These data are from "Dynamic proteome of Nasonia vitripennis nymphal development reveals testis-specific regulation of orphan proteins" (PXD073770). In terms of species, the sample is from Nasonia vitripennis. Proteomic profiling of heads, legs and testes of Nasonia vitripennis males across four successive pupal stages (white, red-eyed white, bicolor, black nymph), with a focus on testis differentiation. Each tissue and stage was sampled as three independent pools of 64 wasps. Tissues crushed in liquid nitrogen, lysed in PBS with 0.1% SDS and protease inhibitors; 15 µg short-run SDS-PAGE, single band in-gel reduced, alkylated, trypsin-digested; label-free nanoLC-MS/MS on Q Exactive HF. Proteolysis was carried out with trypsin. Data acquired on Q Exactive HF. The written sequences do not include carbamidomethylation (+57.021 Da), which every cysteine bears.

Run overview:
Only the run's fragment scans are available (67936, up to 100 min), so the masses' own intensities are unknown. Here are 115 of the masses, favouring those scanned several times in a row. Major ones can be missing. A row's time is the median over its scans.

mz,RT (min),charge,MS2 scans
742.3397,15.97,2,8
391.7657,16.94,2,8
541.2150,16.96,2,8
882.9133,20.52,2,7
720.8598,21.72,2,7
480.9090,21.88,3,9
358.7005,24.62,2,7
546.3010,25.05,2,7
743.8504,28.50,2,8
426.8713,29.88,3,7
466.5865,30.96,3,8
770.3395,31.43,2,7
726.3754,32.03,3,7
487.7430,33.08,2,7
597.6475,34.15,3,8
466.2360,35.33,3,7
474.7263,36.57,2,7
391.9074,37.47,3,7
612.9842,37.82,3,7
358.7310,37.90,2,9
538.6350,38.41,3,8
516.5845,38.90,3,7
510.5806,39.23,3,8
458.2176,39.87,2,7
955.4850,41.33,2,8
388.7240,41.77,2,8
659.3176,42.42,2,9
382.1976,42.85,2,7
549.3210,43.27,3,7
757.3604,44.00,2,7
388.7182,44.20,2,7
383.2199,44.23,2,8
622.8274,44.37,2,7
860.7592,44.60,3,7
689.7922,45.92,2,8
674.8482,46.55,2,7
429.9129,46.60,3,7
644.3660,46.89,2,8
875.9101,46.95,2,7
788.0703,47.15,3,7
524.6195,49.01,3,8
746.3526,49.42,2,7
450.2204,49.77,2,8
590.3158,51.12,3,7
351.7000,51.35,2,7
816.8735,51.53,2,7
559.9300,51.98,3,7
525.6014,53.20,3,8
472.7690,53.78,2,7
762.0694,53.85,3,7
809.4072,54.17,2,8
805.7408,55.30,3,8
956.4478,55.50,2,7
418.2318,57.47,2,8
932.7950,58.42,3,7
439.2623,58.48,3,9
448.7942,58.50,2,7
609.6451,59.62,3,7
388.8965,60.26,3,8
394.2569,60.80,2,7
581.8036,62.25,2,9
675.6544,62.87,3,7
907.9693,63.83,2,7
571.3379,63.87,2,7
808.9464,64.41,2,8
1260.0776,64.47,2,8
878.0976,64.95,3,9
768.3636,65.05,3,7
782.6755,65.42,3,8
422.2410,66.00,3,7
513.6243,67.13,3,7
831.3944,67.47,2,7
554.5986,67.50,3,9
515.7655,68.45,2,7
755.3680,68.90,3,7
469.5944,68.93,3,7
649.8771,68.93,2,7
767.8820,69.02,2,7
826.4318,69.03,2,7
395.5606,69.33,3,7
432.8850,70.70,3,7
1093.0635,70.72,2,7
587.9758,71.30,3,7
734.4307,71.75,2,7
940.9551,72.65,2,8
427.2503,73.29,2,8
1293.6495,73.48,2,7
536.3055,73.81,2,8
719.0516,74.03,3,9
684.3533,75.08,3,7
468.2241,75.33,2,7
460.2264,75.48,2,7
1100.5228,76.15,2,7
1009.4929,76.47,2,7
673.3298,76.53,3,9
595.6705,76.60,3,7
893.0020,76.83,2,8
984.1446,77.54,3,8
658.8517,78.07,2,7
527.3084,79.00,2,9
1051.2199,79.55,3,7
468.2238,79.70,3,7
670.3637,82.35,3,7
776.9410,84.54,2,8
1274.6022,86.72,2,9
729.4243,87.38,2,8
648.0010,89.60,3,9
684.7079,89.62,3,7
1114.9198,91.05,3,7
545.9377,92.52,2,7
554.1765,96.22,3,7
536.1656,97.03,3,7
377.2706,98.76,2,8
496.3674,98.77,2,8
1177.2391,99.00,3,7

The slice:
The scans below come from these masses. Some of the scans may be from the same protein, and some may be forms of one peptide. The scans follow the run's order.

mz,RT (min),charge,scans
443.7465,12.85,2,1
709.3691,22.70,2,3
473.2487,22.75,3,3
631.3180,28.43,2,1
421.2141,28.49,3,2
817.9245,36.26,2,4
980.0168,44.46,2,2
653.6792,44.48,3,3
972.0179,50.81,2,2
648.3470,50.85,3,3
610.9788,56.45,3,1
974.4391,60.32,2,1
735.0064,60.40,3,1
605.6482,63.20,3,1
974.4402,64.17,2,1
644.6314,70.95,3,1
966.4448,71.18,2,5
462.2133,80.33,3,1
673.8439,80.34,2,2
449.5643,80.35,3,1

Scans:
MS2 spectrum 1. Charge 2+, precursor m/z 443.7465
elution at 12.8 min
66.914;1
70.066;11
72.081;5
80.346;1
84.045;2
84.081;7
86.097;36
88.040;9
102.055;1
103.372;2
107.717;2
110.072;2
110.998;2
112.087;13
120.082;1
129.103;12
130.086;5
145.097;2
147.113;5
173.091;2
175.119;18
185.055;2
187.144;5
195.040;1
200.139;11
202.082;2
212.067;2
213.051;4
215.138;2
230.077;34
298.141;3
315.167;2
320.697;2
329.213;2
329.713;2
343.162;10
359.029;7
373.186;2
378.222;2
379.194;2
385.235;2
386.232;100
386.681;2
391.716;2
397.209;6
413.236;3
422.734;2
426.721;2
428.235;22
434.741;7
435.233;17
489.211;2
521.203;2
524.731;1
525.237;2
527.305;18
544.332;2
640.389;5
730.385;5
Peak assignments:
m/z 175.12: y(1) +R
m/z 544.33: y(4) +VNR
m/z 329.21: y(5) 2+ +L
m/z 386.23: y(6) 2+ +N
m/z 230.08: b(2) +DN
m/z 343.16: b(3) +L
m/z 428.24: y(3)-NH3
m/z 527.31: y(4)-NH3
m/z 640.39: y(5)-NH3
m/z 320.70: y(5)-NH3 2+
m/z 212.07: b(2)-H2O
m/z 213.05: b(2)-NH3
m/z 88.04: a(1)
m/z 202.08: a(2)
m/z 315.17: a(3)
m/z 434.74: precursor-H2O 2+
m/z 435.23: precursor-NH3 2+
m/z 72.08: imm. V
m/z 86.10: imm. L/I
m/z 112.09: imm. R-NH3
ID: DNLVNRR (tentative)
Protein: Sodium/potassium-transporting ATPase subunit alpha (A0A7M7IQN1), if the peptide is right

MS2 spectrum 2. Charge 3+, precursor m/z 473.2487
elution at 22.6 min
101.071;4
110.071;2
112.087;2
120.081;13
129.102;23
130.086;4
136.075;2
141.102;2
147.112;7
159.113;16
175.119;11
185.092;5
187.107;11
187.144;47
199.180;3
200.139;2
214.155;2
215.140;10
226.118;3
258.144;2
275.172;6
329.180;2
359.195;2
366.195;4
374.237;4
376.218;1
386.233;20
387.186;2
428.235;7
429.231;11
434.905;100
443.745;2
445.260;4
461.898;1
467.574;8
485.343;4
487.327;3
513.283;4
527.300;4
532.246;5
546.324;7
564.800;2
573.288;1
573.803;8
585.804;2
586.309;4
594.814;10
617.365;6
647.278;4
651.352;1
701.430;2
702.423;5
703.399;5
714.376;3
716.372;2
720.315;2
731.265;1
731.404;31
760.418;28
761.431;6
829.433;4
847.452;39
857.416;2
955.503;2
Peak assignments:
m/z 175.12: y(1) +R
m/z 445.26: y(3) +NR
m/z 386.23: y(6) 2+ +NLV
m/z 443.75: y(7) 2+ +D
m/z 434.91: y(10) 3+ +PYR
m/z 532.25: b(4)
m/z 647.28: b(5) +D
m/z 428.24: y(3)-NH3
m/z 527.30: y(4)-NH3
m/z 513.28: y(8)-NH3 2+
m/z 594.81: y(9)-NH3 2+
m/z 185.09: a(2)
m/z 467.57: precursor-NH3 3+
m/z 112.09: imm. R-NH3
m/z 136.08: imm. Y
ID: DPYRDNLVNRR (fairly confident)
Protein: Sodium/potassium-transporting ATPase subunit alpha (A0A7M7IQN1)
Another precursor seems to contribute: TINAGIQTK (2+), giving y(1) 147.11, b(2) 215.14, b(3) 329.18, y(3) 376.22, y(5) 546.32, y(7) 731.40

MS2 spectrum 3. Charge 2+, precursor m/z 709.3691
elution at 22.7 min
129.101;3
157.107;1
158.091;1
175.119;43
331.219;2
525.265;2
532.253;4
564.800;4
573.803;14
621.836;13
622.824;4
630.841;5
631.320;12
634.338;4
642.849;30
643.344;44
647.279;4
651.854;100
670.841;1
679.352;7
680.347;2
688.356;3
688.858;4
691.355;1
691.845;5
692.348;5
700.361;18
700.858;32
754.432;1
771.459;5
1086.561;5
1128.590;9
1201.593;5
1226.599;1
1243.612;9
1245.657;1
Same neutral mass as scan 2, at another charge and at about the same time. The peaks in common include scan 2's b(4), b(5) and y(1).
Peak assignments:
m/z 175.12: y(1) +R
m/z 331.22: y(2) +R
m/z 771.46: y(6)
m/z 651.85: y(10) 2+
m/z 532.25: b(4)
m/z 647.28: b(5) +D
m/z 1243.61: b(10)
m/z 157.11: y(1)-H2O
m/z 158.09: y(1)-NH3
m/z 754.43: y(6)-NH3
m/z 642.85: y(10)-H2O 2+
m/z 643.34: y(10)-NH3 2+
m/z 1226.60: b(10)-NH3
m/z 700.36: precursor-H2O 2+
m/z 700.86: precursor-NH3 2+
ID: DPYRDNLVNRR (confident)
Protein: Sodium/potassium-transporting ATPase subunit alpha (A0A7M7IQN1)

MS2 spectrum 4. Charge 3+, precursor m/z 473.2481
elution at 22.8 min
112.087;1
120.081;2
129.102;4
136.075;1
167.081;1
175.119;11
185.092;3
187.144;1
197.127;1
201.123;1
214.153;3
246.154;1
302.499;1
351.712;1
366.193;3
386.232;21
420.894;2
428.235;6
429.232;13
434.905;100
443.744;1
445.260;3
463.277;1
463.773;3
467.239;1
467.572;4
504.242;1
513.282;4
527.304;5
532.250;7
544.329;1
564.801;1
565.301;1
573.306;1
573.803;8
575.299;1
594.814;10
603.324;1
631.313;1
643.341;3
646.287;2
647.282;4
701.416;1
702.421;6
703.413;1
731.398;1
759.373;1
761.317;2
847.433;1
Same neutral mass as scan 3, in a different charge state and at about the same time. The peaks in common include that scan's b(4), b(5) and y(1).
Peak assignments:
m/z 175.12: y(1) +R
m/z 445.26: y(3) +NR
m/z 544.33: y(4) +V
m/z 386.23: y(6) 2+ +NL
m/z 443.74: y(7) 2+ +D
m/z 603.32: y(9) 2+ +YR
m/z 434.91: y(10) 3+ +P
m/z 532.25: b(4)
m/z 647.28: b(5) +D
m/z 761.32: b(6) +N
m/z 428.24: y(3)-NH3
m/z 527.30: y(4)-NH3
m/z 513.28: y(8)-NH3 2+
m/z 594.81: y(9)-NH3 2+
m/z 643.34: y(10)-NH3 2+
m/z 185.09: a(2)
m/z 467.24: precursor-H2O 3+
m/z 467.57: precursor-NH3 3+
m/z 646.29: internal PYRDN
m/z 759.37: internal PYRDNL
m/z 112.09: imm. R-NH3
m/z 136.08: imm. Y
ID: DPYRDNLVNRR (confident)
Protein: Sodium/potassium-transporting ATPase subunit alpha (A0A7M7IQN1)

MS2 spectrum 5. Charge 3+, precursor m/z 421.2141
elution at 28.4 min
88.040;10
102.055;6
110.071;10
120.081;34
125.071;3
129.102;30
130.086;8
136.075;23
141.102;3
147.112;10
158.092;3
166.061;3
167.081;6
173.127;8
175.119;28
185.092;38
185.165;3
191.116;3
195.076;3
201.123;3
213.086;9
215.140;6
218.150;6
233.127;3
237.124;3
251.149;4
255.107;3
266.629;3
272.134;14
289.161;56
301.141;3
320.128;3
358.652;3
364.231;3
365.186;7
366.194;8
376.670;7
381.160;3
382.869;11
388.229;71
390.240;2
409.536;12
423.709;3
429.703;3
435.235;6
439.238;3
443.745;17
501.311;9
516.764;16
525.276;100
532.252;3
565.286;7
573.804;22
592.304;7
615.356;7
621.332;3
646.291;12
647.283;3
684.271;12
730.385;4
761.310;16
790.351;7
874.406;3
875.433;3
Against scan 4, the neutral mass is about 156.10 Da lighter. Recurring here: scan 4's b(4), b(5), b(6) and y(1). Shifted by that mass, divided by the ion's charge: scan 4's y(3) to 289.16 (y(2) here), y(4) to 388.23 (y(3) here), y(9) 2+ to 525.28 (y(8) 2+ here), y(10) 3+ to 382.87 (y(9) 3+ here).
Peak assignments:
m/z 175.12: y(1) +R
m/z 289.16: y(2) +N
m/z 388.23: y(3) +V
m/z 501.31: y(4) +L
m/z 615.36: y(5) +N
m/z 730.39: y(6) +D
m/z 443.75: y(7) 2+ +R
m/z 525.28: y(8) 2+ +Y
m/z 573.80: y(9) 2+ +P
m/z 382.87: y(9) 3+
m/z 213.09: b(2) +DP
m/z 532.25: b(4) +YR
m/z 266.63: b(4) 2+
m/z 647.28: b(5) +D
m/z 761.31: b(6) +N
m/z 381.16: b(6) 2+
m/z 874.41: b(7) +L
m/z 158.09: y(1)-NH3
m/z 272.13: y(2)-NH3
m/z 435.24: y(7)-NH3 2+
m/z 516.76: y(8)-NH3 2+
m/z 565.29: y(9)-NH3 2+
m/z 195.08: b(2)-H2O
m/z 88.04: a(1)
m/z 185.09: a(2)
m/z 646.29: internal PYRDN
m/z 136.08: imm. Y
ID: DPYRDNLVNR (confident)
Protein: Sodium/potassium-transporting ATPase subunit alpha (A0A7M7IQN1)

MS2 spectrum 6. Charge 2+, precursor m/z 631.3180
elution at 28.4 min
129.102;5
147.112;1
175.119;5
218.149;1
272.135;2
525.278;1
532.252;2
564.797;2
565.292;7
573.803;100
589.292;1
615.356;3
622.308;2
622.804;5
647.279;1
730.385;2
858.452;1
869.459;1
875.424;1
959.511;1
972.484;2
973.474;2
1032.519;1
Same neutral mass as scan 5, in a different charge state and at about the same time. Shared peaks include scan 5's b(4), b(5), y(1), y(5), y(6), y(8) 2+ and y(9) 2+.
Peak assignments:
m/z 175.12: y(1) +R
m/z 615.36: y(5)
m/z 730.39: y(6) +D
m/z 525.28: y(8) 2+ +YR
m/z 573.80: y(9) 2+ +P
m/z 532.25: b(4)
m/z 647.28: b(5) +D
m/z 973.47: b(8) +NLV
m/z 272.14: y(2)-NH3
m/z 869.46: y(7)-NH3
m/z 1032.52: y(8)-NH3
m/z 564.80: y(9)-H2O 2+
m/z 565.29: y(9)-NH3 2+
m/z 622.31: precursor-H2O 2+
m/z 622.80: precursor-NH3 2+
ID: DPYRDNLVNR (confident)
Protein: Sodium/potassium-transporting ATPase subunit alpha (A0A7M7IQN1)

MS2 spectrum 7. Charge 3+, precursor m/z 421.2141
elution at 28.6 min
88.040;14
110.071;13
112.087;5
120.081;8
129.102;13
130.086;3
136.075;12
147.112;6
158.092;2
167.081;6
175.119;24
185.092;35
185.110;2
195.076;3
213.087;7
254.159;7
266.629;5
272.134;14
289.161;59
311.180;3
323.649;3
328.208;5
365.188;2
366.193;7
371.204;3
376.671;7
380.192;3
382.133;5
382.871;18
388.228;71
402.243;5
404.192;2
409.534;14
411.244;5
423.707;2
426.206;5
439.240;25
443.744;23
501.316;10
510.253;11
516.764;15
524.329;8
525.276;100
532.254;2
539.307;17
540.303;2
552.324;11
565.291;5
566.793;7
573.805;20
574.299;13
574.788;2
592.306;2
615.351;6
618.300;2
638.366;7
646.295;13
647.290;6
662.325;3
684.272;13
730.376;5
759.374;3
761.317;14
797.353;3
The same precursor as scan 5 and at about the same time. Shared peaks include scan 5's y(3), y(4), y(5), y(6), y(7) 2+, y(8) 2+, y(9) 2+ and y(9) 3+.
Peak assignments:
m/z 175.12: y(1) +R
m/z 289.16: y(2) +N
m/z 388.23: y(3) +V
m/z 501.32: y(4) +L
m/z 615.35: y(5) +N
m/z 730.38: y(6) +D
m/z 443.74: y(7) 2+ +R
m/z 525.28: y(8) 2+ +Y
m/z 573.81: y(9) 2+ +P
m/z 382.87: y(9) 3+
m/z 213.09: b(2) +DP
m/z 532.25: b(4) +YR
m/z 266.63: b(4) 2+
m/z 647.29: b(5) +D
m/z 761.32: b(6) +N
m/z 158.09: y(1)-NH3
m/z 272.13: y(2)-NH3
m/z 371.20: y(3)-NH3
m/z 516.76: y(8)-NH3 2+
m/z 565.29: y(9)-NH3 2+
m/z 195.08: b(2)-H2O
m/z 88.04: a(1)
m/z 185.09: a(2)
m/z 646.30: internal PYRDN
m/z 759.37: internal PYRDNL
m/z 112.09: imm. R-NH3
m/z 136.08: imm. Y
ID: DPYRDNLVNR (confident)
Protein: Sodium/potassium-transporting ATPase subunit alpha (A0A7M7IQN1)

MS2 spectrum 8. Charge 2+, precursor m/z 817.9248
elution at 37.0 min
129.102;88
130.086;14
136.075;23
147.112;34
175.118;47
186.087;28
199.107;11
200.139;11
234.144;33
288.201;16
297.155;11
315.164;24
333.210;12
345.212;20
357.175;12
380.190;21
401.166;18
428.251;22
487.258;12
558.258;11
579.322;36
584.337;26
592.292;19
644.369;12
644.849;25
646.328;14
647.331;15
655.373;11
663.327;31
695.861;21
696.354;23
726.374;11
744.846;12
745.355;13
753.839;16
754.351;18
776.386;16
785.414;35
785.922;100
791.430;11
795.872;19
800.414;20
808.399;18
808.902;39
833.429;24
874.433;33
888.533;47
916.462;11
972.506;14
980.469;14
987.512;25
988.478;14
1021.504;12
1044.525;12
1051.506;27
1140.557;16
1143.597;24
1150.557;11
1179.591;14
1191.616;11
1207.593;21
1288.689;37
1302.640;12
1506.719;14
Peak assignments:
m/z 147.11: y(1) +K
m/z 234.14: y(2) +S
m/z 333.21: y(3) +V
m/z 592.29: y(6) +GSD
m/z 663.33: y(7) +A
m/z 833.43: y(9) +GI
m/z 980.47: y(10) +M[Oxidation]
m/z 1051.51: y(11) +A
m/z 1150.56: y(12) +V
m/z 1207.59: y(13) +G
m/z 1506.72: y(16) +ADI
m/z 200.14: b(2) +KA
m/z 315.16: b(3) +D
m/z 428.25: b(4) +I
m/z 584.34: b(6) +GV
m/z 655.37: b(7) +A
m/z 972.51: b(10) +M[Oxidation]GI
m/z 1302.64: b(14)
m/z 129.10: y(1)-H2O
m/z 130.09: y(1)-NH3
m/z 380.19: y(8)-NH3 2+
m/z 987.51: y(11)-CH4SO
m/z 1143.60: y(13)-CH4SO
m/z 745.36: y(16)-NH3 2+
m/z 297.16: b(3)-H2O
m/z 785.92: precursor-CH4SO 2+
m/z 808.90: precursor-H2O 2+
m/z 357.18: internal ADIG
ID: KADIGVAM[Oxidation]GIAGSDVSK (confident)
Protein: Sodium/potassium-transporting ATPase subunit alpha (A0A7M7IQN1)

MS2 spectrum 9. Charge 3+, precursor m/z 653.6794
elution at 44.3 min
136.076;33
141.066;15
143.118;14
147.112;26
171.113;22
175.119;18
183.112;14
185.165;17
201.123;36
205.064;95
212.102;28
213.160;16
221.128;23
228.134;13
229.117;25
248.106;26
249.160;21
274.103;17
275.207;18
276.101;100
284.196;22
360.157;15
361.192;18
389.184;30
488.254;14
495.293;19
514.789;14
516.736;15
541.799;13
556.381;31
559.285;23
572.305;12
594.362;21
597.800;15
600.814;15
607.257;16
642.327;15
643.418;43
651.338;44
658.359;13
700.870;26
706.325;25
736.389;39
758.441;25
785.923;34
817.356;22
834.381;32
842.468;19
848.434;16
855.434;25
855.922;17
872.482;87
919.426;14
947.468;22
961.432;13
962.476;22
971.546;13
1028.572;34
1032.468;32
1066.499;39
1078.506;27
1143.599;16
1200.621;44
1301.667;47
Peak assignments:
m/z 147.11: y(1) +K
m/z 275.21: y(2) +K
m/z 556.38: y(5) +PAL
m/z 643.42: y(6) +S
m/z 758.44: y(7) +D
m/z 872.48: y(8) +N
m/z 971.55: y(9) +V
m/z 1028.57: y(10) +G
m/z 514.79: y(10) 2+
m/z 1143.60: y(11) +D
m/z 572.31: y(11) 2+
m/z 1200.62: y(12) +G
m/z 600.81: y(12) 2+
m/z 1301.67: y(13) +T
m/z 651.34: y(13) 2+
m/z 700.87: y(14) 2+ +V
m/z 736.39: y(15) 2+ +A
m/z 785.92: y(16) 2+ +V
m/z 842.47: y(17) 2+ +I
m/z 205.06: b(2) +M[Oxidation]G
m/z 276.10: b(3) +A
m/z 389.18: b(4) +I
m/z 488.25: b(5) +V
m/z 559.29: b(6) +A
m/z 658.36: b(7) +V
m/z 642.33: y(13)-H2O 2+
m/z 141.07: b(2)-CH4SO
m/z 212.10: b(3)-CH4SO
m/z 495.29: b(6)-CH4SO
m/z 594.36: b(7)-CH4SO
m/z 248.11: a(3)
m/z 361.19: a(4)
m/z 143.12: internal VA-CO
m/z 171.11: internal VA
m/z 183.11: internal VT-H2O
m/z 185.17: internal IV-CO
m/z 201.12: internal VT
m/z 213.16: internal IV
m/z 274.10: internal TGD
m/z 284.20: internal AIV
ID: M[Oxidation]GAIVAVTGDGVNDSPALKK (confident)
Protein: Sodium/potassium-transporting ATPase subunit alpha (A0A7M7IQN1)
Another precursor seems to contribute: EVMIQVEEDSK (2+), giving b(2) 229.12, b(3) 360.16, y(5) 607.26, y(6) 706.33, y(7) 834.38, y(8) 947.47, y(9) 1078.51

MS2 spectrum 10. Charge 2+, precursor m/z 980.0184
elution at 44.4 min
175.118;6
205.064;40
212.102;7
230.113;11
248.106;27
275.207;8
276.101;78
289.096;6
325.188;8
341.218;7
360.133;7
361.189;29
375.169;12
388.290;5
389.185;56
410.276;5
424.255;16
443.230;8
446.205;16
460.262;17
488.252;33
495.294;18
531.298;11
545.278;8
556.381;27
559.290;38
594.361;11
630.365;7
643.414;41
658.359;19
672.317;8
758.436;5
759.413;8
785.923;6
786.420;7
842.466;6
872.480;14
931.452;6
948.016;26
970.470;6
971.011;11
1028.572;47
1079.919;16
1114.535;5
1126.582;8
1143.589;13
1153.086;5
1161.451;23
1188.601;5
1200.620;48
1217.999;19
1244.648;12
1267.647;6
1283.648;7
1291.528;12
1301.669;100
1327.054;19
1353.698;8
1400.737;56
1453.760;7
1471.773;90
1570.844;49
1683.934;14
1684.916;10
Same neutral mass as scan 9, at another charge and at about the same time. Recurring here: that scan's y(7), y(8), y(10), y(11), y(12), y(13), y(16) 2+ and y(17) 2+.
Peak assignments:
m/z 275.21: y(2) +KK
m/z 388.29: y(3) +L
m/z 556.38: y(5) +PA
m/z 643.41: y(6) +S
m/z 758.44: y(7) +D
m/z 872.48: y(8) +N
m/z 1028.57: y(10) +GV
m/z 1143.59: y(11) +D
m/z 1200.62: y(12) +G
m/z 1301.67: y(13) +T
m/z 1400.74: y(14) +V
m/z 1471.77: y(15) +A
m/z 1570.84: y(16) +V
m/z 785.92: y(16) 2+
m/z 1683.93: y(17) +I
m/z 842.47: y(17) 2+
m/z 205.06: b(2) +M[Oxidation]G
m/z 276.10: b(3) +A
m/z 389.19: b(4) +I
m/z 488.25: b(5) +V
m/z 559.29: b(6) +A
m/z 658.36: b(7) +V
m/z 759.41: b(8) +T
m/z 931.45: b(10) +GD
m/z 1126.58: y(11)-NH3
m/z 1283.65: y(13)-H2O
m/z 1453.76: y(15)-H2O
m/z 212.10: b(3)-CH4SO
m/z 325.19: b(4)-CH4SO
m/z 424.26: b(5)-CH4SO
m/z 495.29: b(6)-CH4SO
m/z 594.36: b(7)-CH4SO
m/z 970.47: b(11)-H2O
m/z 248.11: a(3)
m/z 361.19: a(4)
m/z 531.30: a(6)
m/z 630.37: a(7)
m/z 948.02: precursor-CH4SO 2+
m/z 971.01: precursor-H2O 2+
m/z 341.22: internal GAIV
m/z 410.28: internal PALK
m/z 786.42: y(16) 2+ 13C
ID: M[Oxidation]GAIVAVTGDGVNDSPALKK (confident)
Protein: Sodium/potassium-transporting ATPase subunit alpha (A0A7M7IQN1)

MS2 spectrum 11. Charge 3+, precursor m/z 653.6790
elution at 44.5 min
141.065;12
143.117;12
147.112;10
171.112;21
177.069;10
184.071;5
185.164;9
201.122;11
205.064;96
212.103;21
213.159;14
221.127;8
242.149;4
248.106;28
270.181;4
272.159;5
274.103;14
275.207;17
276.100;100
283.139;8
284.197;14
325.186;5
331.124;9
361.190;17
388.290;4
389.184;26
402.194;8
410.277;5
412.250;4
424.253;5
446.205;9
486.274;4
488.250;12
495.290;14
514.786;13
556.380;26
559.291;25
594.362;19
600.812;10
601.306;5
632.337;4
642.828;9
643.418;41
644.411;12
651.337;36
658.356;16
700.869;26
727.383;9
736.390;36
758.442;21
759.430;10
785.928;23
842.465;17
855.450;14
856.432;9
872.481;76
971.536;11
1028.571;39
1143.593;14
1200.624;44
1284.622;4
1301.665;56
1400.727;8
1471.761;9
The same precursor as scan 9 and at about the same time. The peaks in common include scan 9's y(12), y(12) 2+, y(13), y(13) 2+, y(14) 2+, y(15) 2+, y(16) 2+ and y(17) 2+.
Peak assignments:
m/z 147.11: y(1) +K
m/z 275.21: y(2) +K
m/z 388.29: y(3) +L
m/z 556.38: y(5) +PA
m/z 643.42: y(6) +S
m/z 758.44: y(7) +D
m/z 872.48: y(8) +N
m/z 486.27: y(9) 2+ +V
m/z 1028.57: y(10) +G
m/z 514.79: y(10) 2+
m/z 1143.59: y(11) +D
m/z 1200.62: y(12) +G
m/z 600.81: y(12) 2+
m/z 1301.67: y(13) +T
m/z 651.34: y(13) 2+
m/z 1400.73: y(14) +V
m/z 700.87: y(14) 2+
m/z 1471.76: y(15) +A
m/z 736.39: y(15) 2+
m/z 785.93: y(16) 2+ +V
m/z 842.47: y(17) 2+ +I
m/z 205.06: b(2) +M[Oxidation]G
m/z 276.10: b(3) +A
m/z 389.18: b(4) +I
m/z 488.25: b(5) +V
m/z 559.29: b(6) +A
m/z 658.36: b(7) +V
m/z 270.18: y(5)-NH3 2+
m/z 855.45: y(8)-NH3
m/z 642.83: y(13)-NH3 2+
m/z 727.38: y(15)-H2O 2+
m/z 141.07: b(2)-CH4SO
m/z 212.10: b(3)-CH4SO
m/z 325.19: b(4)-CH4SO
m/z 424.25: b(5)-CH4SO
m/z 495.29: b(6)-CH4SO
m/z 594.36: b(7)-CH4SO
m/z 177.07: a(2)
m/z 248.11: a(3)
m/z 361.19: a(4)
m/z 143.12: internal VA-CO
m/z 171.11: internal VA
m/z 185.16: internal IV-CO
m/z 201.12: internal VT
m/z 213.16: internal IV
m/z 242.15: internal GAI
m/z 272.16: internal AVT
m/z 274.10: internal TGD
m/z 284.20: internal AIV
m/z 331.12: internal TGDG
m/z 410.28: internal PALK
ID: M[Oxidation]GAIVAVTGDGVNDSPALKK (confident)
Protein: Sodium/potassium-transporting ATPase subunit alpha (A0A7M7IQN1)

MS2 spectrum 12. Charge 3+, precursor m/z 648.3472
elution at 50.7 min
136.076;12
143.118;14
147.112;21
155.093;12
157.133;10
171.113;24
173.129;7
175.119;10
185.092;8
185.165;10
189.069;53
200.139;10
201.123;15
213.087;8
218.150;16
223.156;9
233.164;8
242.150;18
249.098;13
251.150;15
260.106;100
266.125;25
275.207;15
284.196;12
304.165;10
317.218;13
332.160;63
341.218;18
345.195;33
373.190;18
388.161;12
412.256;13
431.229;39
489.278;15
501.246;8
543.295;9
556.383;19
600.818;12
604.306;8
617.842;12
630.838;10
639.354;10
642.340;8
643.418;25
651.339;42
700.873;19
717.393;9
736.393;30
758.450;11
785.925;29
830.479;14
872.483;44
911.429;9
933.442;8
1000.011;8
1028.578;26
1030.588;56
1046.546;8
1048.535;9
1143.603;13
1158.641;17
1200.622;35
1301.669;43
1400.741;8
Compared with scan 11, the neutral mass is about 16.00 Da lighter. The peaks in common include that scan's y(12), y(12) 2+, y(13), y(13) 2+, y(14), y(14) 2+, y(15) 2+ and y(16) 2+. Moved by the same mass: scan 11's b(2) to 189.07, b(3) to 260.11, b(4) to 373.19, b(6) to 543.30.
Peak assignments:
m/z 147.11: y(1) +K
m/z 275.21: y(2) +K
m/z 556.38: y(5) +PAL
m/z 643.42: y(6) +S
m/z 758.45: y(7) +D
m/z 872.48: y(8) +N
m/z 1028.58: y(10) +GV
m/z 1143.60: y(11) +D
m/z 1200.62: y(12) +G
m/z 600.82: y(12) 2+
m/z 1301.67: y(13) +T
m/z 651.34: y(13) 2+
m/z 1400.74: y(14) +V
m/z 700.87: y(14) 2+
m/z 736.39: y(15) 2+ +A
m/z 785.93: y(16) 2+ +V
m/z 189.07: b(2) +MG
m/z 260.11: b(3) +A
m/z 373.19: b(4) +I
m/z 543.30: b(6) +VA
m/z 345.20: a(4)
m/z 642.34: precursor-H2O 3+
m/z 143.12: internal VA-CO
m/z 171.11: internal VA
m/z 173.13: internal VT-CO
m/z 185.09: internal SP
m/z 201.12: internal VT
m/z 242.15: internal GAI
m/z 284.20: internal AIV
m/z 341.22: internal GAIV
ID: MGAIVAVTGDGVNDSPALKK (confident)
Protein: Sodium/potassium-transporting ATPase subunit alpha (A0A7M7IQN1)

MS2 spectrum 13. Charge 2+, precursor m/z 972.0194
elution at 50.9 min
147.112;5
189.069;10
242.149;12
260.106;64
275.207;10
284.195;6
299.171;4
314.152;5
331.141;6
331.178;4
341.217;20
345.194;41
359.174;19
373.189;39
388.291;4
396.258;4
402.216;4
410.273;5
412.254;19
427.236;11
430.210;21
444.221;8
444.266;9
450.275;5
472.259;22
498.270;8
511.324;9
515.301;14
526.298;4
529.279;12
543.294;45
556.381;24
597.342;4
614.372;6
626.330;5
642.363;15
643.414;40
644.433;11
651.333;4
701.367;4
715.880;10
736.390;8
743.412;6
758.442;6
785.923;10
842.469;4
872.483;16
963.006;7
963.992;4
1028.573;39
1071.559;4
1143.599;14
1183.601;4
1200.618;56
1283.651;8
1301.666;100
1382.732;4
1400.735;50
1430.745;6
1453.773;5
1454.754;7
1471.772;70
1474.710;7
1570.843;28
The same neutral mass as scan 12, in a different charge state and at about the same time. The peaks in common include scan 12's y(10), y(11), y(12), y(13), y(13) 2+, y(14), y(15) 2+ and y(16) 2+.
Peak assignments:
m/z 147.11: y(1) +K
m/z 275.21: y(2) +K
m/z 388.29: y(3) +L
m/z 556.38: y(5) +PA
m/z 643.41: y(6) +S
m/z 758.44: y(7) +D
m/z 872.48: y(8) +N
m/z 1028.57: y(10) +GV
m/z 1143.60: y(11) +D
m/z 1200.62: y(12) +G
m/z 1301.67: y(13) +T
m/z 651.33: y(13) 2+
m/z 1400.74: y(14) +V
m/z 1471.77: y(15) +A
m/z 736.39: y(15) 2+
m/z 1570.84: y(16) +V
m/z 785.92: y(16) 2+
m/z 842.47: y(17) 2+ +I
m/z 189.07: b(2) +MG
m/z 260.11: b(3) +A
m/z 373.19: b(4) +I
m/z 472.26: b(5) +V
m/z 543.29: b(6) +A
m/z 642.36: b(7) +V
m/z 743.41: b(8) +T
m/z 1183.60: y(12)-NH3
m/z 1283.65: y(13)-H2O
m/z 1382.73: y(14)-H2O
m/z 1453.77: y(15)-H2O
m/z 1454.75: y(15)-NH3
m/z 345.19: a(4)
m/z 444.27: a(5)
m/z 515.30: a(6)
m/z 614.37: a(7)
m/z 963.01: precursor-H2O 2+
m/z 242.15: internal GAI
m/z 284.20: internal AIV
m/z 341.22: internal GAIV
m/z 410.27: internal PALK
ID: MGAIVAVTGDGVNDSPALKK (confident)
Protein: Sodium/potassium-transporting ATPase subunit alpha (A0A7M7IQN1)

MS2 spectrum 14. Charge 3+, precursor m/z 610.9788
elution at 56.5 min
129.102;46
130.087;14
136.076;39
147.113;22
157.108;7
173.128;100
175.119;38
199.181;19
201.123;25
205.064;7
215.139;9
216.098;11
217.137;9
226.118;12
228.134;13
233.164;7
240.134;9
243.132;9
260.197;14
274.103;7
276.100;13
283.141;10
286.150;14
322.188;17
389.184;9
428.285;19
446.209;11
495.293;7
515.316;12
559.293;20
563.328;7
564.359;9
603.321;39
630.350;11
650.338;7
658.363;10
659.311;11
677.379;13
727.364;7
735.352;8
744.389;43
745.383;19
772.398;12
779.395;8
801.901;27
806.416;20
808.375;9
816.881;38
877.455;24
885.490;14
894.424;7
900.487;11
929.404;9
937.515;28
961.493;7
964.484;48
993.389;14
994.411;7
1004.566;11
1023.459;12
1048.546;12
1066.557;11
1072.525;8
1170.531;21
Relative to scan 11, this peptide measures about 128.10 Da lighter. The peaks in common include that scan's b(2), b(3), b(4), b(6), b(7) and y(1). Shifted by that mass: scan 11's y(3) to 260.20 (y(2) here), y(5) to 428.29 (y(4) here), y(6) to 515.32 (y(5) here), y(7) to 630.35 (y(6) here), y(8) to 744.39 (y(7) here).
Peak assignments:
m/z 147.11: y(1) +K
m/z 260.20: y(2) +L
m/z 428.29: y(4) +PA
m/z 515.32: y(5) +S
m/z 630.35: y(6) +D
m/z 744.39: y(7) +N
m/z 900.49: y(9) +GV
m/z 1072.53: y(11) +GD
m/z 205.06: b(2) +M[Oxidation]G
m/z 276.10: b(3) +A
m/z 389.18: b(4) +I
m/z 559.29: b(6) +VA
m/z 658.36: b(7) +V
m/z 129.10: y(1)-H2O
m/z 130.09: y(1)-NH3
m/z 727.36: y(7)-NH3
m/z 495.29: b(6)-CH4SO
m/z 274.10: internal TGD
ID: M[Oxidation]GAIVAVTGDGVNDSPALK (confident)
Protein: Sodium/potassium-transporting ATPase subunit alpha (A0A7M7IQN1)

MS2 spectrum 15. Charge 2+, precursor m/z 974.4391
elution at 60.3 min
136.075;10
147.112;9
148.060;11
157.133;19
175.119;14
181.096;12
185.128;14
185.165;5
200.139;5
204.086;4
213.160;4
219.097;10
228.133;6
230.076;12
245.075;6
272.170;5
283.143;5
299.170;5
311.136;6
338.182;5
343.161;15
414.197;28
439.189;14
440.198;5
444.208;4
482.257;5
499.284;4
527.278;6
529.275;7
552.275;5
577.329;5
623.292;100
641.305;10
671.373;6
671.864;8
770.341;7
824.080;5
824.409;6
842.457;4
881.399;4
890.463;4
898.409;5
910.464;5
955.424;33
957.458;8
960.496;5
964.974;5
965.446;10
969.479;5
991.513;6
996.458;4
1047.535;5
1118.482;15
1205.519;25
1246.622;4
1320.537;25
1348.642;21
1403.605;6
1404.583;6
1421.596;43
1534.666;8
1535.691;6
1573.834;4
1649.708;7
Peak assignments:
m/z 175.12: y(1) +R
m/z 338.18: y(2) +Y
m/z 641.31: y(4) +W[Oxidation]T
m/z 770.34: y(5) +E
m/z 898.41: y(6) +Q
m/z 955.42: y(7) +G
m/z 1118.48: y(8) +Y
m/z 1205.52: y(9) +S
m/z 1320.54: y(10) +D
m/z 1421.60: y(11) +T
m/z 1534.67: y(12) +L
m/z 1649.71: y(13) +D
m/z 185.13: b(2) +AI
m/z 299.17: b(3) +N
m/z 414.20: b(4) +D
m/z 527.28: b(5) +L
m/z 623.29: y(4)-H2O
m/z 1404.58: y(11)-NH3
m/z 157.13: a(2)
m/z 499.28: a(5)
m/z 965.45: precursor-H2O 2+
m/z 200.14: internal IN-CO
m/z 228.13: internal IN
m/z 230.08: internal ND
m/z 343.16: internal IND
m/z 444.21: internal NDLT
m/z 136.08: imm. Y
ID: AINDLTDSYGQEW[Oxidation]TYR (leaning)
Protein: Sodium/potassium-transporting ATPase subunit alpha (A0A7M7IQN1), if the peptide is right

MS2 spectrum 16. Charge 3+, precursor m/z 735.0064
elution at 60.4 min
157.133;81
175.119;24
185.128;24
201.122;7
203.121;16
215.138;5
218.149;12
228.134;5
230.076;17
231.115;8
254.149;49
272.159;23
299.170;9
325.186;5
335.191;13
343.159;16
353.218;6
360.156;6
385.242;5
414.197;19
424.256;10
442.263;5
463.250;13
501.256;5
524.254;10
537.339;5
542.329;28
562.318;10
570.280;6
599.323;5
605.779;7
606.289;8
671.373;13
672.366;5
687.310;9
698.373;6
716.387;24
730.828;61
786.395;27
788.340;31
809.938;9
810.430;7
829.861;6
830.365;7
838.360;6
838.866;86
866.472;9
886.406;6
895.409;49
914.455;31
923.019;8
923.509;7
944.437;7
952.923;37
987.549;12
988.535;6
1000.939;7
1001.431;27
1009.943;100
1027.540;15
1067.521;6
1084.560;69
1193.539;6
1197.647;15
Peak assignments:
m/z 175.12: y(1) +R
m/z 605.78: y(9) 2+
m/z 687.31: y(10) 2+ +Y
m/z 730.83: y(11) 2+ +S
m/z 788.34: y(12) 2+ +D
m/z 838.87: y(13) 2+ +T
m/z 895.41: y(14) 2+ +L
m/z 952.92: y(15) 2+ +D
m/z 1009.94: y(16) 2+ +N
m/z 185.13: b(2) +AI
m/z 299.17: b(3) +N
m/z 414.20: b(4) +D
m/z 1193.54: y(9)-NH3
m/z 829.86: y(13)-H2O 2+
m/z 886.41: y(14)-H2O 2+
m/z 1000.94: y(16)-H2O 2+
m/z 1001.43: y(16)-NH3 2+
m/z 157.13: a(2)
m/z 215.14: internal LT
m/z 228.13: internal IN
m/z 230.08: internal ND
m/z 343.16: internal IND
m/z 830.37: y(13)-H2O 2+ 13C
ID: AINDLTDSYGQEWTYRDR (confident)
Protein: Sodium/potassium-transporting ATPase subunit alpha (A0A7M7IQN1)

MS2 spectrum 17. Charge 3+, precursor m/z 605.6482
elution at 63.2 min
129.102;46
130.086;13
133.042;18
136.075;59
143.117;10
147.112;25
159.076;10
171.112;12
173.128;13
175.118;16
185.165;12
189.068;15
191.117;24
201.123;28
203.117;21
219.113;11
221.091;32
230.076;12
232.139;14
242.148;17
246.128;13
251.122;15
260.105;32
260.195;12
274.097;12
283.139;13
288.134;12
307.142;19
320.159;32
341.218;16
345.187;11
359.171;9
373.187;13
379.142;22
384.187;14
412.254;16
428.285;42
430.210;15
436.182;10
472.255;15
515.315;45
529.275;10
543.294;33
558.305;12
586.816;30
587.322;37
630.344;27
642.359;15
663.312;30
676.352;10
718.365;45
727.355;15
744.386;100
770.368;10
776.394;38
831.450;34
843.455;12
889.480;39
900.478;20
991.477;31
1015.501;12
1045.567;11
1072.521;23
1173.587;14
Against scan 14, this peptide measures about 15.99 Da lighter. The peaks in common include that scan's y(1), y(2), y(4), y(5), y(6), y(7), y(9) and y(11). Moved by the same mass: that scan's b(2) to 189.07, b(3) to 260.11, b(4) to 373.19, b(6) to 543.29, b(7) to 642.36.
Peak assignments:
m/z 147.11: y(1) +K
m/z 260.20: y(2) +L
m/z 428.29: y(4) +PA
m/z 515.32: y(5) +S
m/z 630.34: y(6) +D
m/z 744.39: y(7) +N
m/z 843.46: y(8) +V
m/z 900.48: y(9) +G
m/z 1015.50: y(10) +D
m/z 1072.52: y(11) +G
m/z 189.07: b(2) +MG
m/z 260.11: b(3) +A
m/z 373.19: b(4) +I
m/z 472.26: b(5) +V
m/z 543.29: b(6) +A
m/z 642.36: b(7) +V
m/z 129.10: y(1)-H2O
m/z 130.09: y(1)-NH3
m/z 727.36: y(7)-NH3
m/z 230.08: internal GDG
m/z 242.15: internal GAI
m/z 341.22: internal GAIV
ID: MGAIVAVTGDGVNDSPALK (confident)
Protein: Sodium/potassium-transporting ATPase subunit alpha (A0A7M7IQN1)
Another precursor seems to contribute: YGVLINIECK (2+), giving b(2) 221.09, y(2) 307.14, b(3) 320.16, y(3) 436.18, y(5) 663.31, y(6) 776.39, y(7) 889.48, y(9) 1045.57

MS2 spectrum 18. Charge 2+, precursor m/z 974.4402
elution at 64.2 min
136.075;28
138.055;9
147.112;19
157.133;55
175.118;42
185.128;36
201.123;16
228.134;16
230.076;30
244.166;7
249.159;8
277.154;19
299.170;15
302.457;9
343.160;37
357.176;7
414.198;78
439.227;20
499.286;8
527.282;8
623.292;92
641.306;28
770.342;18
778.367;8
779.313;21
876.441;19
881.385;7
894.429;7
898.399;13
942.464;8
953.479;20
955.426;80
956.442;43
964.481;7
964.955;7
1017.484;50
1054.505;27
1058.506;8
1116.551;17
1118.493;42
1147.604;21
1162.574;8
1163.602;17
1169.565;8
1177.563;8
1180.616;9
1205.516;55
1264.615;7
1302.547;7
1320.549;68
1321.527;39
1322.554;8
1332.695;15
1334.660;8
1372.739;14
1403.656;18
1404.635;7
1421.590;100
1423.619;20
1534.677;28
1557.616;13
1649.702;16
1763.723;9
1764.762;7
Against scan 16, this peptide measures about 255.13 Da lighter. Shared peaks include that scan's b(2), b(3), b(4) and y(1).
Peak assignments:
m/z 175.12: y(1) +R
m/z 439.23: y(3) +TY
m/z 641.31: y(4) +W[Oxidation]
m/z 770.34: y(5) +E
m/z 898.40: y(6) +Q
m/z 955.43: y(7) +G
m/z 1118.49: y(8) +Y
m/z 1205.52: y(9) +S
m/z 1320.55: y(10) +D
m/z 1421.59: y(11) +T
m/z 1534.68: y(12) +L
m/z 1649.70: y(13) +D
m/z 1763.72: y(14) +N
m/z 185.13: b(2) +AI
m/z 299.17: b(3) +N
m/z 414.20: b(4) +D
m/z 527.28: b(5) +L
m/z 623.29: y(4)-H2O
m/z 881.39: y(6)-NH3
m/z 1302.55: y(10)-H2O
m/z 157.13: a(2)
m/z 499.29: a(5)
m/z 228.13: internal IN
m/z 230.08: internal ND
m/z 343.16: internal IND
m/z 136.08: imm. Y
ID: AINDLTDSYGQEW[Oxidation]TYR (fairly confident)
Protein: Sodium/potassium-transporting ATPase subunit alpha (A0A7M7IQN1)

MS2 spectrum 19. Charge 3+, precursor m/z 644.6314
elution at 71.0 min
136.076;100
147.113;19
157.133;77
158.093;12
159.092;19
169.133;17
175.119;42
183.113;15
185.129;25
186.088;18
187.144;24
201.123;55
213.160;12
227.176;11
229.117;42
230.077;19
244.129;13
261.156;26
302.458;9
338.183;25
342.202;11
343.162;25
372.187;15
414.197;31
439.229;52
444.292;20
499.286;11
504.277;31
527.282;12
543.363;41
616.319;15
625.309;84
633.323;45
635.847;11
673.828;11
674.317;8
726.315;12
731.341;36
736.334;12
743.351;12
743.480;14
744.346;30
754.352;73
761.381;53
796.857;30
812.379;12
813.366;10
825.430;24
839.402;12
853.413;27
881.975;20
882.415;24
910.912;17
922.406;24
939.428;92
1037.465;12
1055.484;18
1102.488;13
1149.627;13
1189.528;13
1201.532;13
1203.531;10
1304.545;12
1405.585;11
Relative to scan 18, this peptide measures about 15.99 Da lighter. Recurring here: scan 18's b(2), b(4), b(5), y(1) and y(3). Shifted by that mass: that scan's y(4) to 625.31, y(5) to 754.35, y(6) to 882.42, y(7) to 939.43, y(8) to 1102.49.
Peak assignments:
m/z 175.12: y(1) +R
m/z 338.18: y(2) +Y
m/z 439.23: y(3) +T
m/z 625.31: y(4) +W
m/z 754.35: y(5) +E
m/z 882.42: y(6) +Q
m/z 939.43: y(7) +G
m/z 1102.49: y(8) +Y
m/z 1189.53: y(9) +S
m/z 1304.55: y(10) +D
m/z 1405.59: y(11) +T
m/z 185.13: b(2) +AI
m/z 414.20: b(4) +ND
m/z 527.28: b(5) +L
m/z 743.35: b(7) +TD
m/z 158.09: y(1)-NH3
m/z 736.33: y(5)-H2O
m/z 922.41: y(7)-NH3
m/z 812.38: b(8)-H2O
m/z 813.37: b(8)-NH3
m/z 157.13: a(2)
m/z 499.29: a(5)
m/z 186.09: internal GQ
m/z 201.12: internal DL-CO
m/z 229.12: internal DL
m/z 230.08: internal ND
m/z 343.16: internal IND
m/z 136.08: imm. Y
m/z 159.09: imm. W
ID: AINDLTDSYGQEWTYR (confident)
Protein: Sodium/potassium-transporting ATPase subunit alpha (A0A7M7IQN1)

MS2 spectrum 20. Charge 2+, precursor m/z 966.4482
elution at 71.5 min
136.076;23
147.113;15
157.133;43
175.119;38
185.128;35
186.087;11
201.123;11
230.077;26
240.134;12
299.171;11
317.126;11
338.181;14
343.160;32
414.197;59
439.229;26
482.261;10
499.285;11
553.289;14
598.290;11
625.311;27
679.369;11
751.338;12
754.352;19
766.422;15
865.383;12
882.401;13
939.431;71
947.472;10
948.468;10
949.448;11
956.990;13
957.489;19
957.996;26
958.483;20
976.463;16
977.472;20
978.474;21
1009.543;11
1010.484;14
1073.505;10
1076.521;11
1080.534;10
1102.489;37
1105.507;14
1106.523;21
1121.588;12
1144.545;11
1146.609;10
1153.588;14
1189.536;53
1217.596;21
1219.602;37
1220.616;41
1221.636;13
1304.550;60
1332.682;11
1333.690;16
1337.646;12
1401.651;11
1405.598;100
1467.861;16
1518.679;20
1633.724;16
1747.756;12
The same neutral mass as scan 19, in a different charge state. Recurring here: that scan's y(4), y(5), y(6), y(7), y(8), y(9), y(10) and y(11).
Peak assignments:
m/z 175.12: y(1) +R
m/z 338.18: y(2) +Y
m/z 439.23: y(3) +T
m/z 625.31: y(4) +W
m/z 754.35: y(5) +E
m/z 882.40: y(6) +Q
m/z 939.43: y(7) +G
m/z 1102.49: y(8) +Y
m/z 1189.54: y(9) +S
m/z 1304.55: y(10) +D
m/z 1405.60: y(11) +T
m/z 1518.68: y(12) +L
m/z 1633.72: y(13) +D
m/z 1747.76: y(14) +N
m/z 185.13: b(2) +AI
m/z 299.17: b(3) +N
m/z 414.20: b(4) +D
m/z 865.38: y(6)-NH3
m/z 751.34: y(12)-NH3 2+
m/z 157.13: a(2)
m/z 186.09: internal GQ
m/z 230.08: internal ND
m/z 343.16: internal IND
m/z 136.08: imm. Y
ID: AINDLTDSYGQEWTYR (fairly confident)
Protein: Sodium/potassium-transporting ATPase subunit alpha (A0A7M7IQN1)

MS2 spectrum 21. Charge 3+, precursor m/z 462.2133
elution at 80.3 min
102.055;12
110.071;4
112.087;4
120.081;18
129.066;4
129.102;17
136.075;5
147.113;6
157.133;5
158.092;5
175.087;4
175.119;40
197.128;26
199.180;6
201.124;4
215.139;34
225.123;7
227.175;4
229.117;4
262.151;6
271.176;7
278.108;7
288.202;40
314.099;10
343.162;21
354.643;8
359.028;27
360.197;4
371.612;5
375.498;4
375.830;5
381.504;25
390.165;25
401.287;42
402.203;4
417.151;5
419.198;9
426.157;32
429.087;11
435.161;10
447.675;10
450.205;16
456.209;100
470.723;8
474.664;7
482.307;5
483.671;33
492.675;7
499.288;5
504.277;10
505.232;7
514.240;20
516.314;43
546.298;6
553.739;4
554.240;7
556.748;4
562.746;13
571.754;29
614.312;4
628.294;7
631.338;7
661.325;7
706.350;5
Peak assignments:
m/z 175.12: y(1) +R
m/z 288.20: y(2) +L
m/z 401.29: y(3) +I
m/z 516.31: y(4) +D
m/z 470.72: y(8) 2+
m/z 514.24: y(9) 2+ +S
m/z 343.16: y(9) 3+
m/z 571.75: y(10) 2+ +D
m/z 381.50: y(10) 3+
m/z 628.29: y(11) 2+ +L
m/z 419.20: y(11) 3+
m/z 158.09: y(1)-NH3
m/z 271.18: y(2)-NH3
m/z 499.29: y(4)-NH3
m/z 505.23: y(9)-H2O 2+
m/z 562.75: y(10)-H2O 2+
m/z 225.12: b(2)-H2O
m/z 102.06: a(1)
m/z 215.14: a(2)
m/z 456.21: precursor-H2O 3+
m/z 199.18: internal IL-CO
m/z 201.12: internal LD-CO
m/z 227.18: internal IL
m/z 229.12: internal LD
m/z 112.09: imm. R-NH3
ID: ELDSSALDDILR with a calcium ion in place of two protons (+37.947 Da) (unlocalised) (fairly confident)
Protein: Sodium/potassium-transporting ATPase subunit alpha (A0A7M7IQN1)

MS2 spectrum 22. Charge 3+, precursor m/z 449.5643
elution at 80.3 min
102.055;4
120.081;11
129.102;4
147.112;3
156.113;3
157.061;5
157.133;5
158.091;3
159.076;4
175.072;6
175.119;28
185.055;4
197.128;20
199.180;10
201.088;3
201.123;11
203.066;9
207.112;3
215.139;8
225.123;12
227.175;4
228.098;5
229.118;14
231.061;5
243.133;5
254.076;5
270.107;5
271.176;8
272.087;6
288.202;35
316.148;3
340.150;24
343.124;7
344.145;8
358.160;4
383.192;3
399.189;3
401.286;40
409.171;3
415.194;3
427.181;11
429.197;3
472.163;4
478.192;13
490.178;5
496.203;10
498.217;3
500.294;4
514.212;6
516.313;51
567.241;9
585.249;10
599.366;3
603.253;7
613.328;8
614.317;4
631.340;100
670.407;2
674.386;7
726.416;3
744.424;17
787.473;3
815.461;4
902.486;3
Compared with scan 21, the neutral mass is about 37.95 Da lighter. Shared peaks include scan 21's y(1), y(2), y(3) and y(4).
Peak assignments:
m/z 175.12: y(1) +R
m/z 288.20: y(2) +L
m/z 401.29: y(3) +I
m/z 516.31: y(4) +D
m/z 631.34: y(5) +D
m/z 744.42: y(6) +L
m/z 815.46: y(7) +A
m/z 902.49: y(8) +S
m/z 243.13: b(2) +EL
m/z 358.16: b(3) +D
m/z 158.09: y(1)-NH3
m/z 271.18: y(2)-NH3
m/z 613.33: y(5)-H2O
m/z 614.32: y(5)-NH3
m/z 726.42: y(6)-H2O
m/z 225.12: b(2)-H2O
m/z 340.15: b(3)-H2O
m/z 427.18: b(4)-H2O
m/z 514.21: b(5)-H2O
m/z 585.25: b(6)-H2O
m/z 102.06: a(1)
m/z 215.14: a(2)
m/z 157.06: internal SS-H2O
m/z 159.08: internal SA
m/z 175.07: internal SS
m/z 185.06: internal DS-H2O
m/z 199.18: internal IL-CO
m/z 201.12: internal LD-CO
m/z 203.07: internal DS
m/z 227.18: internal IL
m/z 229.12: internal LD
m/z 231.06: internal DD
m/z 316.15: internal LDS
m/z 344.15: internal LDD
ID: ELDSSALDDILR (confident)
Protein: Sodium/potassium-transporting ATPase subunit alpha (A0A7M7IQN1)

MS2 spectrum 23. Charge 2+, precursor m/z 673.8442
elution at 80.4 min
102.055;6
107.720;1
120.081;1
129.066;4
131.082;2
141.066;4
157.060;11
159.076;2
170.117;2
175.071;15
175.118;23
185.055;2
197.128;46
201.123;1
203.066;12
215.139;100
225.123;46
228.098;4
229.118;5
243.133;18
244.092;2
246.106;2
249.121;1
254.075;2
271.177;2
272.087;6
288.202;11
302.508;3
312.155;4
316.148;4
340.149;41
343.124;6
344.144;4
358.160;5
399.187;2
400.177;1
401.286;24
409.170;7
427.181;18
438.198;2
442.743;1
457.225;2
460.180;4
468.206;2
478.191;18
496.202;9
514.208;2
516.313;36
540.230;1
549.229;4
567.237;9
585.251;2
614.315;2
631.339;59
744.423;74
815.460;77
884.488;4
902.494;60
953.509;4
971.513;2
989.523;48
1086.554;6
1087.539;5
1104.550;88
Same neutral mass as scan 22, at another charge and at about the same time. Shared peaks include that scan's y(1), y(2), y(3), y(4), y(5), y(6), y(7) and y(8).
Peak assignments:
m/z 175.12: y(1) +R
m/z 288.20: y(2) +L
m/z 401.29: y(3) +I
m/z 516.31: y(4) +D
m/z 631.34: y(5) +D
m/z 744.42: y(6) +L
m/z 815.46: y(7) +A
m/z 902.49: y(8) +S
m/z 989.52: y(9) +S
m/z 1104.55: y(10) +D
m/z 243.13: b(2) +EL
m/z 358.16: b(3) +D
m/z 271.18: y(2)-NH3
m/z 614.32: y(5)-NH3
m/z 884.49: y(8)-H2O
m/z 442.74: y(8)-H2O 2+
m/z 971.51: y(9)-H2O
m/z 225.12: b(2)-H2O
m/z 340.15: b(3)-H2O
m/z 427.18: b(4)-H2O
m/z 514.21: b(5)-H2O
m/z 585.25: b(6)-H2O
m/z 102.06: a(1)
m/z 215.14: a(2)
m/z 131.08: internal SA-CO
m/z 141.07: internal SA-H2O
m/z 157.06: internal SS-H2O
m/z 159.08: internal SA
m/z 175.07: internal SS
m/z 185.06: internal DS-H2O
m/z 201.12: internal LD-CO
m/z 203.07: internal DS
m/z 228.10: internal SSA-H2O
m/z 229.12: internal LD
m/z 246.11: internal SSA
m/z 316.15: internal LDS
m/z 344.14: internal LDD
m/z 457.23: internal LDDI
ID: ELDSSALDDILR (confident)
Protein: Sodium/potassium-transporting ATPase subunit alpha (A0A7M7IQN1)

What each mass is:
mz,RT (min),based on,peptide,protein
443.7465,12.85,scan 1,DNLVNRR (only a guess),"Sodium/potassium-transporting ATPase subunit alpha (A0A7M7IQN1), if the peptide is right"
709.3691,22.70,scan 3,DPYRDNLVNRR,Sodium/potassium-transporting ATPase subunit alpha (A0A7M7IQN1)
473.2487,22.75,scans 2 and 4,DPYRDNLVNRR,Sodium/potassium-transporting ATPase subunit alpha (A0A7M7IQN1)
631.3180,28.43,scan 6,DPYRDNLVNR,Sodium/potassium-transporting ATPase subunit alpha (A0A7M7IQN1)
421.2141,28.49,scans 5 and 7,DPYRDNLVNR,Sodium/potassium-transporting ATPase subunit alpha (A0A7M7IQN1)
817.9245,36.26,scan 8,KADIGVAM[Oxidation]GIAGSDVSK,Sodium/potassium-transporting ATPase subunit alpha (A0A7M7IQN1)
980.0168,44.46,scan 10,M[Oxidation]GAIVAVTGDGVNDSPALKK,Sodium/potassium-transporting ATPase subunit alpha (A0A7M7IQN1)
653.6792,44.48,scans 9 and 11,M[Oxidation]GAIVAVTGDGVNDSPALKK,Sodium/potassium-transporting ATPase subunit alpha (A0A7M7IQN1)
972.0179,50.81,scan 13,MGAIVAVTGDGVNDSPALKK,Sodium/potassium-transporting ATPase subunit alpha (A0A7M7IQN1)
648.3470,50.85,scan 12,MGAIVAVTGDGVNDSPALKK,Sodium/potassium-transporting ATPase subunit alpha (A0A7M7IQN1)
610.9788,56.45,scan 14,M[Oxidation]GAIVAVTGDGVNDSPALK,Sodium/potassium-transporting ATPase subunit alpha (A0A7M7IQN1)
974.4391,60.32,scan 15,AINDLTDSYGQEW[Oxidation]TYR (uncertain),"Sodium/potassium-transporting ATPase subunit alpha (A0A7M7IQN1), if the peptide is right"
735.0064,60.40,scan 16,AINDLTDSYGQEWTYRDR,Sodium/potassium-transporting ATPase subunit alpha (A0A7M7IQN1)
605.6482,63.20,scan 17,MGAIVAVTGDGVNDSPALK,Sodium/potassium-transporting ATPase subunit alpha (A0A7M7IQN1)
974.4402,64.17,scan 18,AINDLTDSYGQEW[Oxidation]TYR,Sodium/potassium-transporting ATPase subunit alpha (A0A7M7IQN1)
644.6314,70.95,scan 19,AINDLTDSYGQEWTYR,Sodium/potassium-transporting ATPase subunit alpha (A0A7M7IQN1)
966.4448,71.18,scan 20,AINDLTDSYGQEWTYR,Sodium/potassium-transporting ATPase subunit alpha (A0A7M7IQN1)
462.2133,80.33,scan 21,ELDSSALDDILR with a calcium ion in place of two protons (+37.947 Da) (unlocalised),Sodium/potassium-transporting ATPase subunit alpha (A0A7M7IQN1)
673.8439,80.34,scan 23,ELDSSALDDILR,Sodium/potassium-transporting ATPase subunit alpha (A0A7M7IQN1)
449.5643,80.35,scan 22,ELDSSALDDILR,Sodium/potassium-transporting ATPase subunit alpha (A0A7M7IQN1)

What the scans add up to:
- Scans 2, 3, 4, 5, 6, 7, 8, 9, 10, 11, 12, 13, 14, 16, 17, 18, 19, 20, 21, 22 and 23: 8 peptides of Sodium/potassium-transporting ATPase subunit alpha (A0A7M7IQN1). These scans cover residues 693-704, 729-764, 859-869 and 915-932 of its 1044 residues. Scans 1 and 15 may belong here too.